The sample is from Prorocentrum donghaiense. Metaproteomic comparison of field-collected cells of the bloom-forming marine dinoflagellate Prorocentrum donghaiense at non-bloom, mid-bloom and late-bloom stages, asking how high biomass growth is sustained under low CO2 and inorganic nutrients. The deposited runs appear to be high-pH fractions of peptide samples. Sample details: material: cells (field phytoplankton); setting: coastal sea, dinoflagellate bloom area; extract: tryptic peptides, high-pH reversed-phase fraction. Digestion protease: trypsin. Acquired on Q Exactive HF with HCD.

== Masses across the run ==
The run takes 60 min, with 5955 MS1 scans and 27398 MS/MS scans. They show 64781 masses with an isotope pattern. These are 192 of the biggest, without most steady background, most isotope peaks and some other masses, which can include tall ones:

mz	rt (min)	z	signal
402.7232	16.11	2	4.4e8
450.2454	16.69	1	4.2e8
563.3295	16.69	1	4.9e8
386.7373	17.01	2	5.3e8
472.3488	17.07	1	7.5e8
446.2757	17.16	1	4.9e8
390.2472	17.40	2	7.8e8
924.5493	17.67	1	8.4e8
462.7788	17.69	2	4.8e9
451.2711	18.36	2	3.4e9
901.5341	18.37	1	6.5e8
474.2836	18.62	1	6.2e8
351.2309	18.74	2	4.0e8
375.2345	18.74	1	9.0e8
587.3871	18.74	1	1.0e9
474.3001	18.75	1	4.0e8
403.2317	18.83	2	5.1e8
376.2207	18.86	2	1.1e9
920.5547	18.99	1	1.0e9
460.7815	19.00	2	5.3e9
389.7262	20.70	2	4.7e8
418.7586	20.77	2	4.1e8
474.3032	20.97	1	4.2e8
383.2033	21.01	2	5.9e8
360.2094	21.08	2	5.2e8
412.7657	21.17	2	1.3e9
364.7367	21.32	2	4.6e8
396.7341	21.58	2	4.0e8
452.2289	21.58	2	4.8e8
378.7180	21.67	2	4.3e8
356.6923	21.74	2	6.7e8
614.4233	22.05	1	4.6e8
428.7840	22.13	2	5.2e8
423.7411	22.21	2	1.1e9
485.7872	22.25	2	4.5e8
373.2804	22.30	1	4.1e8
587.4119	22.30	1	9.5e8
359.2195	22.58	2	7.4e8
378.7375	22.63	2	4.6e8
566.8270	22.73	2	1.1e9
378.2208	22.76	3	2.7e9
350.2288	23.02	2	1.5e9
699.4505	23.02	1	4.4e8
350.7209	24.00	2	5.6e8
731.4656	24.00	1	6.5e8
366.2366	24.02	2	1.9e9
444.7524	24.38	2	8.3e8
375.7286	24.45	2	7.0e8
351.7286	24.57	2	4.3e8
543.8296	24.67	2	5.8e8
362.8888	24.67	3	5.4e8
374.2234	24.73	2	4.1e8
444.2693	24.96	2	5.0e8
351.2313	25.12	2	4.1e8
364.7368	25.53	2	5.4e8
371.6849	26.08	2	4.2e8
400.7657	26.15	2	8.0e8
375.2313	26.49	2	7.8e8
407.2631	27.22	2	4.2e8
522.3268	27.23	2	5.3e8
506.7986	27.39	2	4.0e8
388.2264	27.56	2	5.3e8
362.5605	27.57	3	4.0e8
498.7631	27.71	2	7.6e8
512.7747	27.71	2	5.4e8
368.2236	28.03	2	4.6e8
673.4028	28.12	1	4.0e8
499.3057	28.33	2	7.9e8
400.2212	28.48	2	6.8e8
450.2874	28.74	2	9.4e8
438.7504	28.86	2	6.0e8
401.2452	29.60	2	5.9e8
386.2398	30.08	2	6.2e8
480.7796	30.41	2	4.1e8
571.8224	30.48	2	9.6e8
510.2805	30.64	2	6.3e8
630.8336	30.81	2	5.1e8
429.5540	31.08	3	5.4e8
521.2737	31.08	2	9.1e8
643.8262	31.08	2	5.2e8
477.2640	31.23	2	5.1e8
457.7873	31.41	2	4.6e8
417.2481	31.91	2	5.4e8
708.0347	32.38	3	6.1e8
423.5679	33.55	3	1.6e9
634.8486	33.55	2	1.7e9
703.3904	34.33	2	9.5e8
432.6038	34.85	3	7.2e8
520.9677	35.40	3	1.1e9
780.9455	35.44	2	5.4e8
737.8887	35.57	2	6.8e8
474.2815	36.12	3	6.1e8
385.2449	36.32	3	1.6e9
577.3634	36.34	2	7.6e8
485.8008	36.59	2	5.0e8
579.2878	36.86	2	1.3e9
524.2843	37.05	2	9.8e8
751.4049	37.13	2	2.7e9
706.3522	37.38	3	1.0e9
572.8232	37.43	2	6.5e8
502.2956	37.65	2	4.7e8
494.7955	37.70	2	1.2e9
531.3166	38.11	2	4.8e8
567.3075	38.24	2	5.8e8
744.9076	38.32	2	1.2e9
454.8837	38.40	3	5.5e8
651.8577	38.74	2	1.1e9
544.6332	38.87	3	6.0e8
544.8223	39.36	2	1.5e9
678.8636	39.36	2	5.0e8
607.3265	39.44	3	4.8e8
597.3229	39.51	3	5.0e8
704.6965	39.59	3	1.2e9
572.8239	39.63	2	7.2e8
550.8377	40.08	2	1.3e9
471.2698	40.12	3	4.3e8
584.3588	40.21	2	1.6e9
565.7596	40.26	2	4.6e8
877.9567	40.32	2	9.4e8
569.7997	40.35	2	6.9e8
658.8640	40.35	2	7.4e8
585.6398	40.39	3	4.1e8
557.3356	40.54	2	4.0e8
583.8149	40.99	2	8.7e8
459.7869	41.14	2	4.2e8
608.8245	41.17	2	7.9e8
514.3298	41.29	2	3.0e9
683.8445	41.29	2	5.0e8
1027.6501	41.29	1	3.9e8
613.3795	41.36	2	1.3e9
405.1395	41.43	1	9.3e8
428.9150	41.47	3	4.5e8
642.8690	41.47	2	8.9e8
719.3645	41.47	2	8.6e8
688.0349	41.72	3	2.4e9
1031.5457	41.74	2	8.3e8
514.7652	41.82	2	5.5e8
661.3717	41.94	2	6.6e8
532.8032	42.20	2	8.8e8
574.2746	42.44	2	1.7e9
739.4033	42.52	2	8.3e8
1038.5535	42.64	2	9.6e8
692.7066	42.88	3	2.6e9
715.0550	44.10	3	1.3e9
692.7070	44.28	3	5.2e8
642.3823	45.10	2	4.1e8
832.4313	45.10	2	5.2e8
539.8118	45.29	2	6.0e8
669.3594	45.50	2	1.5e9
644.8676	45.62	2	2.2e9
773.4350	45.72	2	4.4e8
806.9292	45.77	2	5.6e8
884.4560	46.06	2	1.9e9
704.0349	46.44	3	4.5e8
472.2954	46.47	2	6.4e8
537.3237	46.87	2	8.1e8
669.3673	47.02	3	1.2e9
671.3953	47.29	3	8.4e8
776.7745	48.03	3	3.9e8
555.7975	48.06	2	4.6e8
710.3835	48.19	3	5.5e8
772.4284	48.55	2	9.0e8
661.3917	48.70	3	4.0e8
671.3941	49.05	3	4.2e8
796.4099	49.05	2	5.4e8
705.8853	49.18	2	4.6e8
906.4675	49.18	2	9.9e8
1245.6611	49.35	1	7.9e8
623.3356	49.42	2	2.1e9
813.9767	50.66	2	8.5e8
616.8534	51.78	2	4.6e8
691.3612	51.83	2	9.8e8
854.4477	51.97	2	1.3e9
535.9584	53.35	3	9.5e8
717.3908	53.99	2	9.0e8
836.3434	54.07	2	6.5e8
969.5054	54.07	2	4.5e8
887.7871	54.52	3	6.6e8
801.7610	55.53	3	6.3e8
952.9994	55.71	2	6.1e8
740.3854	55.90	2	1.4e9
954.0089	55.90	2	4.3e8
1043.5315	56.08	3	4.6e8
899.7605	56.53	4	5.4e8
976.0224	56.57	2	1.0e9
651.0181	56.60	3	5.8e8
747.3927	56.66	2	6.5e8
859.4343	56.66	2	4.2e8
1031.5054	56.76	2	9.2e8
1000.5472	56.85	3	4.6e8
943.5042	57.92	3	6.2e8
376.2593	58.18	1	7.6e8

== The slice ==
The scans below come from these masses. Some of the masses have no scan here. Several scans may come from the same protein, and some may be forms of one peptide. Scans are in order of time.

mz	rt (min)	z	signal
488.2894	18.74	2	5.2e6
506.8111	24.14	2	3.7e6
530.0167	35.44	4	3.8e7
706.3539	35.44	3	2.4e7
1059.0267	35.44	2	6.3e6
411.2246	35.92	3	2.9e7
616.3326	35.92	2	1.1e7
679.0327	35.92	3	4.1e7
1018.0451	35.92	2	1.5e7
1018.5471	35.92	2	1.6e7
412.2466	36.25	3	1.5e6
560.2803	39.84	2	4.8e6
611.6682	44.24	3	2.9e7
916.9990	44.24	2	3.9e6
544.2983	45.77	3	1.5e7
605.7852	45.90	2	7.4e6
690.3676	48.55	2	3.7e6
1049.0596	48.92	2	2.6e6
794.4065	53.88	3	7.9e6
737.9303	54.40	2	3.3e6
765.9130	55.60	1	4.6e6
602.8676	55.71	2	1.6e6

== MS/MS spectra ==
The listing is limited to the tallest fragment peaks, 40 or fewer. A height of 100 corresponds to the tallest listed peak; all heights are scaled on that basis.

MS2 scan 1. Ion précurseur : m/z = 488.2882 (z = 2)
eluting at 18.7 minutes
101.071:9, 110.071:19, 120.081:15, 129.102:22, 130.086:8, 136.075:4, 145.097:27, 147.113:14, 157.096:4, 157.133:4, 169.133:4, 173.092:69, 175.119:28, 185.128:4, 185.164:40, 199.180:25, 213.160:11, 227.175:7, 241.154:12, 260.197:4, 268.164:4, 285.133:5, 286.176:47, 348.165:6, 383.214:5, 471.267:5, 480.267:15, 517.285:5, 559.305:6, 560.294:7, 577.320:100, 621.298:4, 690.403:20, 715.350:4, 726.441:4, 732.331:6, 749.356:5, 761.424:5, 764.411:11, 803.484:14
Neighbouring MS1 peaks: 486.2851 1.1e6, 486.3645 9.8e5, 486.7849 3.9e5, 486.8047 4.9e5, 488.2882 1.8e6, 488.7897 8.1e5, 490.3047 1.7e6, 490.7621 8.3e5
Top candidate: TALLPPHAR
Certainty: near certain, 99%
Assigned peaks: 175.12 -> y1, 383.21 -> y3, 480.27 -> y4, 577.32 -> y5, 690.40 -> y6, 803.48 -> y7, 173.09 -> b2, 286.18 -> b3, 560.29 -> y5-17, 268.16 -> b3-18, 145.10 -> a2, 157.13 -> internal AL-28, 185.13 -> internal AL, 199.18 -> internal LL-28, 227.18 -> internal LL, 110.07 -> immonium H

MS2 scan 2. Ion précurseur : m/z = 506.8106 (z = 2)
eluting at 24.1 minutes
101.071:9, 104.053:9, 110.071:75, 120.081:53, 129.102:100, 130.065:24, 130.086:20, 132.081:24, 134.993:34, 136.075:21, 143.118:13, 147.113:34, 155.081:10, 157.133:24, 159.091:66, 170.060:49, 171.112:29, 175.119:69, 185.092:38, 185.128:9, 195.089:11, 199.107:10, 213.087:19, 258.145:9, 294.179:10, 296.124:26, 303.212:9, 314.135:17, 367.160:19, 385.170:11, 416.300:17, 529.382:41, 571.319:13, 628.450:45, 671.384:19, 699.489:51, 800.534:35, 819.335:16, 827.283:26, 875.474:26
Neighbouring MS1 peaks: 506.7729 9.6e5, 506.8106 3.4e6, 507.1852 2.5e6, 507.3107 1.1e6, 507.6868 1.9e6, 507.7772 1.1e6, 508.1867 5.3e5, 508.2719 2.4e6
Top candidate: DPTAVLIKR
Certainty: near certain, 99%
Assigned peaks: 175.12 -> y1, 303.21 -> y2, 416.30 -> y3, 529.38 -> y4, 628.45 -> y5, 699.49 -> y6, 800.53 -> y7, 213.09 -> b2, 314.14 -> b3, 385.17 -> b4, 296.12 -> b3-18, 367.16 -> b4-18, 185.09 -> a2

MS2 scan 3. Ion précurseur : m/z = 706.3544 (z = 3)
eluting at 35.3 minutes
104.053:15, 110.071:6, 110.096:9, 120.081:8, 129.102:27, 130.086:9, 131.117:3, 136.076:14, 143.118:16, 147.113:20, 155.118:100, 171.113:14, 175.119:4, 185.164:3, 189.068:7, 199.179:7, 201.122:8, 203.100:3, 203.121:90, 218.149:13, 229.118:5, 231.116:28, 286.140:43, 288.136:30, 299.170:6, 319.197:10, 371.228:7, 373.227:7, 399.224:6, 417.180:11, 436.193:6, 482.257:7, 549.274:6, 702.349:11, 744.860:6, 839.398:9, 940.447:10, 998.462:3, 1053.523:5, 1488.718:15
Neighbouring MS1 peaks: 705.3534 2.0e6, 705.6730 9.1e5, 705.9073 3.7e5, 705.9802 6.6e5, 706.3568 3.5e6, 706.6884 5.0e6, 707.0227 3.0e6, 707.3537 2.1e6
Top candidate: VMGLDLPSGGHLTHGYYTAK
Certainty: near certain, 99%
Assigned peaks: 147.11 -> y1, 218.15 -> y2, 319.20 -> y3, 482.26 -> y4, 702.35 -> y6, 839.40 -> y7, 940.45 -> y8, 1053.52 -> y9, 1488.72 -> y14, 744.86 -> y14^2+, 231.12 -> b2, 288.14 -> b3, 129.10 -> y1-18, 130.09 -> y1-17, 201.12 -> y2-17, 203.12 -> a2, 143.12 -> internal GL-28, 171.11 -> internal GL, 189.07 -> internal MG, 229.12 -> internal LD, 286.14 -> internal GLD, 399.22 -> internal GLDL, 417.18 -> internal MGLD, 436.19 -> internal PSGGH, 549.27 -> internal PSGGHL, 104.05 -> immonium M, 110.07 -> immonium H, 136.08 -> immonium Y

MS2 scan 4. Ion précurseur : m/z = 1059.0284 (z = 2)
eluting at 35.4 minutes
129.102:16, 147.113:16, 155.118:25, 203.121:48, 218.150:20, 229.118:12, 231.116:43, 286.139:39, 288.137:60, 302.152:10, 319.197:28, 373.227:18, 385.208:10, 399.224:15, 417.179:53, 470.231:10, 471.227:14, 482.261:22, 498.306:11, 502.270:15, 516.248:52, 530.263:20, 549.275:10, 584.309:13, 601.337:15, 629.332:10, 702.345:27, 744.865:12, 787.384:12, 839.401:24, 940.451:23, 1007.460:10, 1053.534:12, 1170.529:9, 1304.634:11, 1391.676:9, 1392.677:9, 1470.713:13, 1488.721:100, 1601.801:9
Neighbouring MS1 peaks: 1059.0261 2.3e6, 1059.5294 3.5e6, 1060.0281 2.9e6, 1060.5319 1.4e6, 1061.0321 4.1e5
Same neutral mass as scan 3, in a different charge state and at about the same time. The peaks in common include that scan's y3, y4, y6, y7, y8, y9, y14 and y14^2+.
Top candidate: VMGLDLPSGGHLTHGYYTAK
Certainty: near certain, 99%
Assigned peaks: 147.11 -> y1, 218.15 -> y2, 319.20 -> y3, 482.26 -> y4, 702.35 -> y6, 839.40 -> y7, 940.45 -> y8, 1053.53 -> y9, 1304.63 -> y12, 1391.68 -> y13, 1488.72 -> y14, 744.87 -> y14^2+, 1601.80 -> y15, 231.12 -> b2, 288.14 -> b3, 516.25 -> b5, 629.33 -> b6, 129.10 -> y1-18, 1470.71 -> y14-18, 203.12 -> a2, 601.34 -> a6, 229.12 -> internal LD, 286.14 -> internal GLD, 302.15 -> internal MGL, 399.22 -> internal GLDL, 417.18 -> internal MGLD, 549.28 -> internal PSGGHL, 1392.68 -> y13 13C

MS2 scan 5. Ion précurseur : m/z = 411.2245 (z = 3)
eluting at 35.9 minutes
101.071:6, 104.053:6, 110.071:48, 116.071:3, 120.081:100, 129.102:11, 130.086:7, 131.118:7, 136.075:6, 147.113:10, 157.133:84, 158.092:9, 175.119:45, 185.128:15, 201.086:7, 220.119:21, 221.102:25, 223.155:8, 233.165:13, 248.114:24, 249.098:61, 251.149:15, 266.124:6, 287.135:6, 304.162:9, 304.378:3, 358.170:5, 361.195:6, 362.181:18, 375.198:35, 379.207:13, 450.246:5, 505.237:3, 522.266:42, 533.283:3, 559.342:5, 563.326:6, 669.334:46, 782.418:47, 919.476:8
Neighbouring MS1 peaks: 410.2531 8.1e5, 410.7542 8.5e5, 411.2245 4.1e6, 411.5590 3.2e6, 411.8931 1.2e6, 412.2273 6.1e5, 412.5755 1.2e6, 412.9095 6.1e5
Top candidate: ALQHLFFAER
Certainty: near certain, 99%
Assigned peaks: 175.12 -> y1, 304.16 -> y2, 375.20 -> y3, 522.27 -> y4, 669.33 -> y5, 782.42 -> y6, 919.48 -> y7, 185.13 -> b2, 450.25 -> b4, 563.33 -> b5, 158.09 -> y1-17, 287.14 -> y2-17, 358.17 -> y3-17, 505.24 -> y4-17, 157.13 -> a2, 201.09 -> internal AE, 223.16 -> internal HL-28, 251.15 -> internal HL, 266.12 -> internal QH, 379.21 -> internal LQH, 101.07 -> immonium Q, 110.07 -> immonium H, 120.08 -> immonium F

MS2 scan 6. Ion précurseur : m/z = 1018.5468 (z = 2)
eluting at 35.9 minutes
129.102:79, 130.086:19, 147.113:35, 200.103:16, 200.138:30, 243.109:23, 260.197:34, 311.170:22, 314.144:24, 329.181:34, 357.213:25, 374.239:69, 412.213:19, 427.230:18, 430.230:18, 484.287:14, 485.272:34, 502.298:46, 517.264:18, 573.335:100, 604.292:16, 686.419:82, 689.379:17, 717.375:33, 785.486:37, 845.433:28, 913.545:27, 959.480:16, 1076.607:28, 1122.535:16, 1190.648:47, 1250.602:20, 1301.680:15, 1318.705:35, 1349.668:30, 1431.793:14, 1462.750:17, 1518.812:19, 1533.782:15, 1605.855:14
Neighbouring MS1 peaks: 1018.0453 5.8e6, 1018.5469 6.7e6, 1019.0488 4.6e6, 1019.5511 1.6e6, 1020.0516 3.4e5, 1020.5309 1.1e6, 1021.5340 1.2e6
Top candidate: KAETSSLQNYQVLAQNLK isolated at M+1
Certainty: near certain, 99%
Assigned peaks: 147.11 -> y1, 260.20 -> y2, 374.24 -> y3, 502.30 -> y4, 573.34 -> y5, 686.42 -> y6, 785.49 -> y7, 913.55 -> y8, 1076.61 -> y9, 1190.65 -> y10, 1318.71 -> y11, 1431.79 -> y12, 1518.81 -> y13, 1605.86 -> y14, 200.14 -> b2, 329.18 -> b3, 430.23 -> b4, 517.26 -> b5, 604.29 -> b6, 717.38 -> b7, 845.43 -> b8, 959.48 -> b9, 1122.54 -> b10, 1250.60 -> b11, 1349.67 -> b12, 1462.75 -> b13, 1533.78 -> b14, 129.10 -> y1-18, 130.09 -> y1-17, 357.21 -> y3-17, 484.29 -> y4-18, 485.27 -> y4-17, 1301.68 -> y11-17, 311.17 -> b3-18, 412.21 -> b4-18, 689.38 -> a7, 200.10 -> internal AQ, 243.11 -> internal QN, 314.14 -> internal AQN, 427.23 -> internal LAQN

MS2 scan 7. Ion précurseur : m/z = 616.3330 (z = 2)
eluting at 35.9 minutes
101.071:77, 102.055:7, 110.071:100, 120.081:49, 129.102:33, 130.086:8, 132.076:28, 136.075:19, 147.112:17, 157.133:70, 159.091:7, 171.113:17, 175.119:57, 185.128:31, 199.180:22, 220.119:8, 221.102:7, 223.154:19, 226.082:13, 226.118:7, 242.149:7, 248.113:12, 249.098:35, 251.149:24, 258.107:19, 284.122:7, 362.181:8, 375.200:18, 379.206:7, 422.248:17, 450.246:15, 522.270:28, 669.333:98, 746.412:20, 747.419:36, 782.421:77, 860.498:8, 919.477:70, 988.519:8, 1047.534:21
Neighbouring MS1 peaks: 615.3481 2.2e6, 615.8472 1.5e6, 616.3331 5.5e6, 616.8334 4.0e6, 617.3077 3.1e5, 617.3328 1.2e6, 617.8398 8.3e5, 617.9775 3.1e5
Same neutral mass as scan 5, at another charge and at about the same time. Shared peaks include that scan's b2, b4, y1, y3, y4, y5, y6 and y7.
Top candidate: ALQHLFFAER
Certainty: near certain, 99%
Assigned peaks: 175.12 -> y1, 375.20 -> y3, 522.27 -> y4, 669.33 -> y5, 782.42 -> y6, 919.48 -> y7, 1047.53 -> y8, 185.13 -> b2, 450.25 -> b4, 157.13 -> a2, 422.25 -> a4, 223.15 -> internal HL-28, 242.15 -> internal LQ, 251.15 -> internal HL, 379.21 -> internal LQH, 101.07 -> immonium Q, 102.06 -> immonium E, 110.07 -> immonium H, 120.08 -> immonium F

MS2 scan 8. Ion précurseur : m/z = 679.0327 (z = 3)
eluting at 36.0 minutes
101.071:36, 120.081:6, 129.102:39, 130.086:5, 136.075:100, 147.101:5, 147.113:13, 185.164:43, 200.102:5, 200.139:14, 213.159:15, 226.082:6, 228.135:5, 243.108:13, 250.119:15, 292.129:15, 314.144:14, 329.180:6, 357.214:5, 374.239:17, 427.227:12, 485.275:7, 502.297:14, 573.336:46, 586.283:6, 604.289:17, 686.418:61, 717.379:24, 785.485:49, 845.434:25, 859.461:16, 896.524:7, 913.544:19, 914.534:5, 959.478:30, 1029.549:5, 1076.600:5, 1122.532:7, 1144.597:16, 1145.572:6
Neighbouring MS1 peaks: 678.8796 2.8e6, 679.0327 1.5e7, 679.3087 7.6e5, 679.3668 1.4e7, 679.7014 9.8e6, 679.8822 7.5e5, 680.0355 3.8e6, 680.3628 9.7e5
Top candidate: KAETSSLQNYQVLAQNLK
Certainty: near certain, 99%
Assigned peaks: 147.11 -> y1, 374.24 -> y3, 502.30 -> y4, 573.34 -> y5, 686.42 -> y6, 785.49 -> y7, 913.54 -> y8, 1076.60 -> y9, 200.14 -> b2, 329.18 -> b3, 604.29 -> b6, 717.38 -> b7, 845.43 -> b8, 959.48 -> b9, 1122.53 -> b10, 129.10 -> y1-18, 130.09 -> y1-17, 357.21 -> y3-17, 485.28 -> y4-17, 896.52 -> y8-17, 586.28 -> b6-18, 185.16 -> internal VL-28, 200.10 -> internal AQ, 213.16 -> internal VL, 228.14 -> internal QV, 243.11 -> internal QN, 292.13 -> internal YQ, 314.14 -> internal AQN, 427.23 -> internal LAQN, 101.07 -> immonium Q, 136.08 -> immonium Y

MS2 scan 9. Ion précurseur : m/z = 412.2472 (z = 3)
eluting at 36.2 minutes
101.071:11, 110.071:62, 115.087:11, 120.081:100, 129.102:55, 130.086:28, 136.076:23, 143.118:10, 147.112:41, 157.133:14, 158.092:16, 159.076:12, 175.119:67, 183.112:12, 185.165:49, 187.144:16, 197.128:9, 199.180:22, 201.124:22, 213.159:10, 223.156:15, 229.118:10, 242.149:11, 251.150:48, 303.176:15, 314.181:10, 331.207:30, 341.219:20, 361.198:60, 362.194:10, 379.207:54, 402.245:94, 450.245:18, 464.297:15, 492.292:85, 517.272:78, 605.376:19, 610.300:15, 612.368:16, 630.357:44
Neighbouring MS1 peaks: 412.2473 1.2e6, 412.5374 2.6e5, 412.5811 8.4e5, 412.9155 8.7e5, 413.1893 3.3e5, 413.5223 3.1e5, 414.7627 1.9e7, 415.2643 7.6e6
Top candidate: HLQILLDAGVR
Certainty: near certain, 99%
Assigned peaks: 175.12 -> y1, 331.21 -> y3, 402.25 -> y4, 517.27 -> y5, 630.36 -> y6, 251.15 -> b2, 379.21 -> b3, 492.29 -> b4, 605.38 -> b5, 158.09 -> y1-17, 314.18 -> y3-17, 361.20 -> b3-18, 223.16 -> a2, 464.30 -> a4, 201.12 -> internal LD-28, 229.12 -> internal LD, 242.15 -> internal LQ, 101.07 -> immonium Q, 110.07 -> immonium H

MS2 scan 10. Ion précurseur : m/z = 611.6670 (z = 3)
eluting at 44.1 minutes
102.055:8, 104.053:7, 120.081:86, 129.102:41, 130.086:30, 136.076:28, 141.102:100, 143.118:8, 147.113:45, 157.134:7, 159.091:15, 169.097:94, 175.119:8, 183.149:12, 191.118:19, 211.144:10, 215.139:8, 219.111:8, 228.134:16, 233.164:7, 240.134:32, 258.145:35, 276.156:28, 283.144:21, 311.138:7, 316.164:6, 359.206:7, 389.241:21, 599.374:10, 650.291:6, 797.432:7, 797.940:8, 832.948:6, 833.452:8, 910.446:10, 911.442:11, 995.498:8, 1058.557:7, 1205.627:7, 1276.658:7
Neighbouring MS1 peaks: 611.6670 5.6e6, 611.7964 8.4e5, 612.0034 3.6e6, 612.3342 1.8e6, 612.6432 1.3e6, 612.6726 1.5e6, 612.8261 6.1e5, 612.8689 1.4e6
Top candidate: APAFGSLADRFTPIIEK
Certainty: very likely, 90%
Assigned peaks: 147.11 -> y1, 276.16 -> y2, 389.24 -> y3, 599.37 -> y5, 797.43 -> y14^2+, 832.95 -> y15^2+, 169.10 -> b2, 240.13 -> b3, 129.10 -> y1-18, 130.09 -> y1-17, 258.15 -> y2-18, 141.10 -> a2, 183.15 -> internal PI-28, 191.12 -> internal AF-28, 211.14 -> internal PI, 219.11 -> internal AF, 316.16 -> internal PAF, 102.06 -> immonium E, 120.08 -> immonium F, 797.94 -> y14^2+ 13C, 833.45 -> y15^2+ 13C

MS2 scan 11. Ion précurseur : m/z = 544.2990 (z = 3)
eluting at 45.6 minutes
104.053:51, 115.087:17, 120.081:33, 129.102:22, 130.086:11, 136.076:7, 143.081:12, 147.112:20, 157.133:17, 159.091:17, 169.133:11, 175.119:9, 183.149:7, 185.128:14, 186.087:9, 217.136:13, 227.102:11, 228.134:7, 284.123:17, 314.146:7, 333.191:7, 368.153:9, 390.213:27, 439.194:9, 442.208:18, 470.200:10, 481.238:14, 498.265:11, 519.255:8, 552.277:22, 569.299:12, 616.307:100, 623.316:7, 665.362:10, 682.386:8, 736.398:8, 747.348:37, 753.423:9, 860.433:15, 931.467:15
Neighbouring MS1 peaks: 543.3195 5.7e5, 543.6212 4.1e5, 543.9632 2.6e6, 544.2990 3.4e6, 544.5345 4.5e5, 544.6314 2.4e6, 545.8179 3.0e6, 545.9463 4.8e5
Top candidate: unassigned

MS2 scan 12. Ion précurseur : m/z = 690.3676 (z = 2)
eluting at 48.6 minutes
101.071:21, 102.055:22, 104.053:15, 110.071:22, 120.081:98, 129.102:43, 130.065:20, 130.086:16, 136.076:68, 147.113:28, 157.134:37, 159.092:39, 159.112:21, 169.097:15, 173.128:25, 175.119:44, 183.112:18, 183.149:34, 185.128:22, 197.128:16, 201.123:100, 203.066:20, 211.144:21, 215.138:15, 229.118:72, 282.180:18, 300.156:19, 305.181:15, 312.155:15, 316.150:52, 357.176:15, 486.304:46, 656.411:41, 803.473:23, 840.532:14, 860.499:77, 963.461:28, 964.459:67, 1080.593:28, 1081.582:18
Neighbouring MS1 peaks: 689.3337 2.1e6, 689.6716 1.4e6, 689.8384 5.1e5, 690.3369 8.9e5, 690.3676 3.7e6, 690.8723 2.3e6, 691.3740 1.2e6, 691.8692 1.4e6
Top candidate: DLAGYGFGLPLTR
Certainty: near certain, 99%
Assigned peaks: 175.12 -> y1, 486.30 -> y4, 656.41 -> y6, 803.47 -> y7, 860.50 -> y8, 1080.59 -> y10, 229.12 -> b2, 300.16 -> b3, 357.18 -> b4, 201.12 -> a2, 157.13 -> internal LA-28, 183.15 -> internal LP-28, 185.13 -> internal LA, 197.13 -> internal LT-18, 211.14 -> internal LP, 215.14 -> internal LT, 120.08 -> immonium F, 136.08 -> immonium Y

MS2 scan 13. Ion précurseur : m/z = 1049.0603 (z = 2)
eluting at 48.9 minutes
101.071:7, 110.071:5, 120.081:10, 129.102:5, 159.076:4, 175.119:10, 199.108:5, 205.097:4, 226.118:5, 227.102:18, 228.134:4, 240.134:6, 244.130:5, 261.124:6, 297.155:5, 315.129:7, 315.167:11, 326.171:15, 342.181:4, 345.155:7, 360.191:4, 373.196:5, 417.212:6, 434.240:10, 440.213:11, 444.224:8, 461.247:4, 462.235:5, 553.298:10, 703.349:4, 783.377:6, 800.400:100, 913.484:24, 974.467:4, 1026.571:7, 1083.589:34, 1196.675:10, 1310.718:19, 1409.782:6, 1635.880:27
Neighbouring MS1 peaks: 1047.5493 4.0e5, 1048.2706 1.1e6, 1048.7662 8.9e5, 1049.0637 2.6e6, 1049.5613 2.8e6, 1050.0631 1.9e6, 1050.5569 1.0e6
Top candidate: ASVGFPEVNLGLLPGGQGTQR
Certainty: near certain, 99%
Assigned peaks: 175.12 -> y1, 461.25 -> y4, 703.35 -> y7, 800.40 -> y8, 913.48 -> y9, 1026.57 -> y10, 1083.59 -> y11, 1196.68 -> y12, 1310.72 -> y13, 1409.78 -> y14, 1635.88 -> y16, 159.08 -> b2, 315.17 -> b4, 462.24 -> b5, 783.38 -> y8-17, 240.13 -> b3-18, 297.16 -> b4-18, 444.22 -> b5-18, 434.24 -> a5, 199.11 -> internal PE-28, 205.10 -> internal GF, 226.12 -> internal SVG-18, 227.10 -> internal PE, 228.13 -> internal NL, 244.13 -> internal SVG, 326.17 -> internal PEV, 440.21 -> internal PEVN, 553.30 -> internal PEVNL, 101.07 -> immonium Q, 120.08 -> immonium F

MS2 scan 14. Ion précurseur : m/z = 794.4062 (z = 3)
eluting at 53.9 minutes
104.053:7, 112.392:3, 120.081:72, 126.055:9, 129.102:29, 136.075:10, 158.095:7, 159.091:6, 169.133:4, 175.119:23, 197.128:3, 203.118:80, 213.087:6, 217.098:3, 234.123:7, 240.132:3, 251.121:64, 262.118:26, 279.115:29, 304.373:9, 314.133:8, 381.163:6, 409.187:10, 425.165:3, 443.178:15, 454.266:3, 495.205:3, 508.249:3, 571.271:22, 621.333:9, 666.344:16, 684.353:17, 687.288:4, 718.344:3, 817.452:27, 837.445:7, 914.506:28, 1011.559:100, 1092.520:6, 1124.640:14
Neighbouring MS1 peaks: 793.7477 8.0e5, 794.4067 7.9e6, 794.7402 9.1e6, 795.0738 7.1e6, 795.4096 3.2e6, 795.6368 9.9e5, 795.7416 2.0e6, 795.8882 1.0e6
Top candidate: FMFNFPDTEKLPPPVLAFDR
Certainty: very likely, 90%
Assigned peaks: 175.12 -> y1, 508.25 -> y4, 621.33 -> y5, 817.45 -> y7, 914.51 -> y8, 1011.56 -> y9, 1124.64 -> y10, 279.12 -> b2, 687.29 -> b5, 251.12 -> a2, 169.13 -> internal PV-28, 197.13 -> internal PV, 213.09 -> internal PD, 234.12 -> internal FN-28, 262.12 -> internal FN, 314.13 -> internal PDT, 409.19 -> internal FNF, 443.18 -> internal PDTE, 571.27 -> internal PDTEK, 684.35 -> internal PDTEKL, 104.05 -> immonium M, 120.08 -> immonium F

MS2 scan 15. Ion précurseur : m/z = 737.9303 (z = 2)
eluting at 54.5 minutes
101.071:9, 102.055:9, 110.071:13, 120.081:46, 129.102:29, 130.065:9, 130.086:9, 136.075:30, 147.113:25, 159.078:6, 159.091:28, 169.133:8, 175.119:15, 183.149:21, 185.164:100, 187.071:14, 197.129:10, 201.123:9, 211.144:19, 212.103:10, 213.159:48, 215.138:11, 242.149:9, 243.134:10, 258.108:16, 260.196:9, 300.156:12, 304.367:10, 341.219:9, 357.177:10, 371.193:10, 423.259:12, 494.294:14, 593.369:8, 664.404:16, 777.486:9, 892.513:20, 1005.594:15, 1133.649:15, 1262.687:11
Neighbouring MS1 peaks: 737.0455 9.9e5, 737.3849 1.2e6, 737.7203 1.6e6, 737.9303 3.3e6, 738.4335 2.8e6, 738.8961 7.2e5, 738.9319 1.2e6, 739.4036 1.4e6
Top candidate: VLEGALDLAVAYLK
Certainty: near certain, 99%
Assigned peaks: 147.11 -> y1, 260.20 -> y2, 423.26 -> y3, 494.29 -> y4, 593.37 -> y5, 664.40 -> y6, 777.49 -> y7, 892.51 -> y8, 1005.59 -> y9, 1133.65 -> y11, 1262.69 -> y12, 213.16 -> b2, 129.10 -> y1-18, 130.09 -> y1-17, 185.16 -> a2, 159.08 -> internal EG-28, 187.07 -> internal EG, 215.14 -> internal LE-28, 242.15 -> internal GAL, 243.13 -> internal LE, 258.11 -> internal EGA, 300.16 -> internal LEG, 357.18 -> internal GALD, 371.19 -> internal LEGA, 102.06 -> immonium E, 136.08 -> immonium Y

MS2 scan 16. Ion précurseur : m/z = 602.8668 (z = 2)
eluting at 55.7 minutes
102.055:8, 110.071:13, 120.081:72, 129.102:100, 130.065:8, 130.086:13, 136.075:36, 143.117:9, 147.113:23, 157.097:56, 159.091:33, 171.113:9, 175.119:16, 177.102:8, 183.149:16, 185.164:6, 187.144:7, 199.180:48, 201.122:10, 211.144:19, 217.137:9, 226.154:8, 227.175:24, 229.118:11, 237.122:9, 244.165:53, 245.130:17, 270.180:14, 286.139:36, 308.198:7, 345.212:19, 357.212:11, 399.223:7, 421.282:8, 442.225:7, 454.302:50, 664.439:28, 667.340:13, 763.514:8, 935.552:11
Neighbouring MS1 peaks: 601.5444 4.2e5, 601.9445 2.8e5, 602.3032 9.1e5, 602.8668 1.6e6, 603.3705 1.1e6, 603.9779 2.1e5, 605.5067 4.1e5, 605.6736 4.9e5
Top candidate: [Carbamyl]-ILGDVPIPLPK
Certainty: very likely, 90%
Assigned peaks: 147.11 -> y1, 244.17 -> y2, 454.30 -> y4, 664.44 -> y6, 763.51 -> y7, 935.55 -> y9, 157.10 -> b1, 270.18 -> b2, 442.23 -> b4, 130.09 -> y1-17, 226.15 -> y2-18, 129.10 -> a1, 143.12 -> internal LG-28, 171.11 -> internal LG, 183.15 -> internal PI-28, 211.14 -> internal PI, 286.14 -> internal LGD, 308.20 -> internal PIP, 421.28 -> internal PIPL

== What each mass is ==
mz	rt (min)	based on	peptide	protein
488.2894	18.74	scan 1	TALLPPHAR	a variant or close relative of Serine hydroxymethyltransferase (A0ABN9RD96)
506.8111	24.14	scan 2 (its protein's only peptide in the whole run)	DPTAVLIKR	RanBP2-type domain-containing protein (A0ABN9U4P0) (rests on one peptide)
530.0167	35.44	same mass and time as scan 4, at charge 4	VMGLDLPSGGHLTHGYYTAK	Serine hydroxymethyltransferase (A0ABN9RD96)
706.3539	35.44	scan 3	VMGLDLPSGGHLTHGYYTAK	Serine hydroxymethyltransferase (A0ABN9RD96)
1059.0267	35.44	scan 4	VMGLDLPSGGHLTHGYYTAK	Serine hydroxymethyltransferase (A0ABN9RD96)
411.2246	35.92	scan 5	ALQHLFFAER	Enoyl-CoA hydratase (A0ABN9Q4L5)
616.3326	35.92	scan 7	ALQHLFFAER	Enoyl-CoA hydratase (A0ABN9Q4L5)
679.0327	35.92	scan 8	KAETSSLQNYQVLAQNLK	Uncharacterized protein (A0ABN9WF44)
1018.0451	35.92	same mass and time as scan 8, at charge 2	KAETSSLQNYQVLAQNLK	Uncharacterized protein (A0ABN9WF44)
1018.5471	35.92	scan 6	KAETSSLQNYQVLAQNLK isolated at M+1	Uncharacterized protein (A0ABN9WF44)
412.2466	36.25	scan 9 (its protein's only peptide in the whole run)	HLQILLDAGVR	alpha-amylase (A0ABN9VUP9) (rests on one peptide)
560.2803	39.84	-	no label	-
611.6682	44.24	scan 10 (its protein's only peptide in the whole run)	APAFGSLADRFTPIIEK	Uncharacterized protein (A0ABN9UB51) (rests on one peptide)
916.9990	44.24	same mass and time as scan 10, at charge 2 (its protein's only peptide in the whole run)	APAFGSLADRFTPIIEK	Uncharacterized protein (A0ABN9UB51) (rests on one peptide)
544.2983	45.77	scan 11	no label	-
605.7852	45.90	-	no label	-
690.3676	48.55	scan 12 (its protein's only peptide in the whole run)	DLAGYGFGLPLTR	Protein-serine/threonine kinase (A0ABN9U0G6) (rests on one peptide)
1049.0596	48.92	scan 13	ASVGFPEVNLGLLPGGQGTQR	Enoyl-CoA hydratase (A0ABN9Q4L5)
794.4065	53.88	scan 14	FMFNFPDTEKLPPPVLAFDR	a variant or close relative of ABC transporter domain-containing protein (A0ABN9RUZ8)
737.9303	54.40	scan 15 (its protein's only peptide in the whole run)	VLEGALDLAVAYLK	Uncharacterized protein (A0ABN9RLB9) (rests on one peptide)
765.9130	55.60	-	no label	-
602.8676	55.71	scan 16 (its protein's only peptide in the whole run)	[Carbamyl]-ILGDVPIPLPK	NAD(P)-binding domain-containing protein (A0ABN9T9J2) (rests on one peptide)

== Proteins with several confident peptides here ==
- Scans 1, 3 and 4: 2 peptides of Serine hydroxymethyltransferase (PCOR1329_LOCUS19714, A0ABN9RD96, Prorocentrum cordatum) or of its close relatives.
- Scans 5, 7 and 13: 2 peptides of Enoyl-CoA hydratase (PCOR1329_LOCUS8748, A0ABN9Q4L5, Prorocentrum cordatum). These scans cover residues 129-149 and 279-288 of its 747 residues.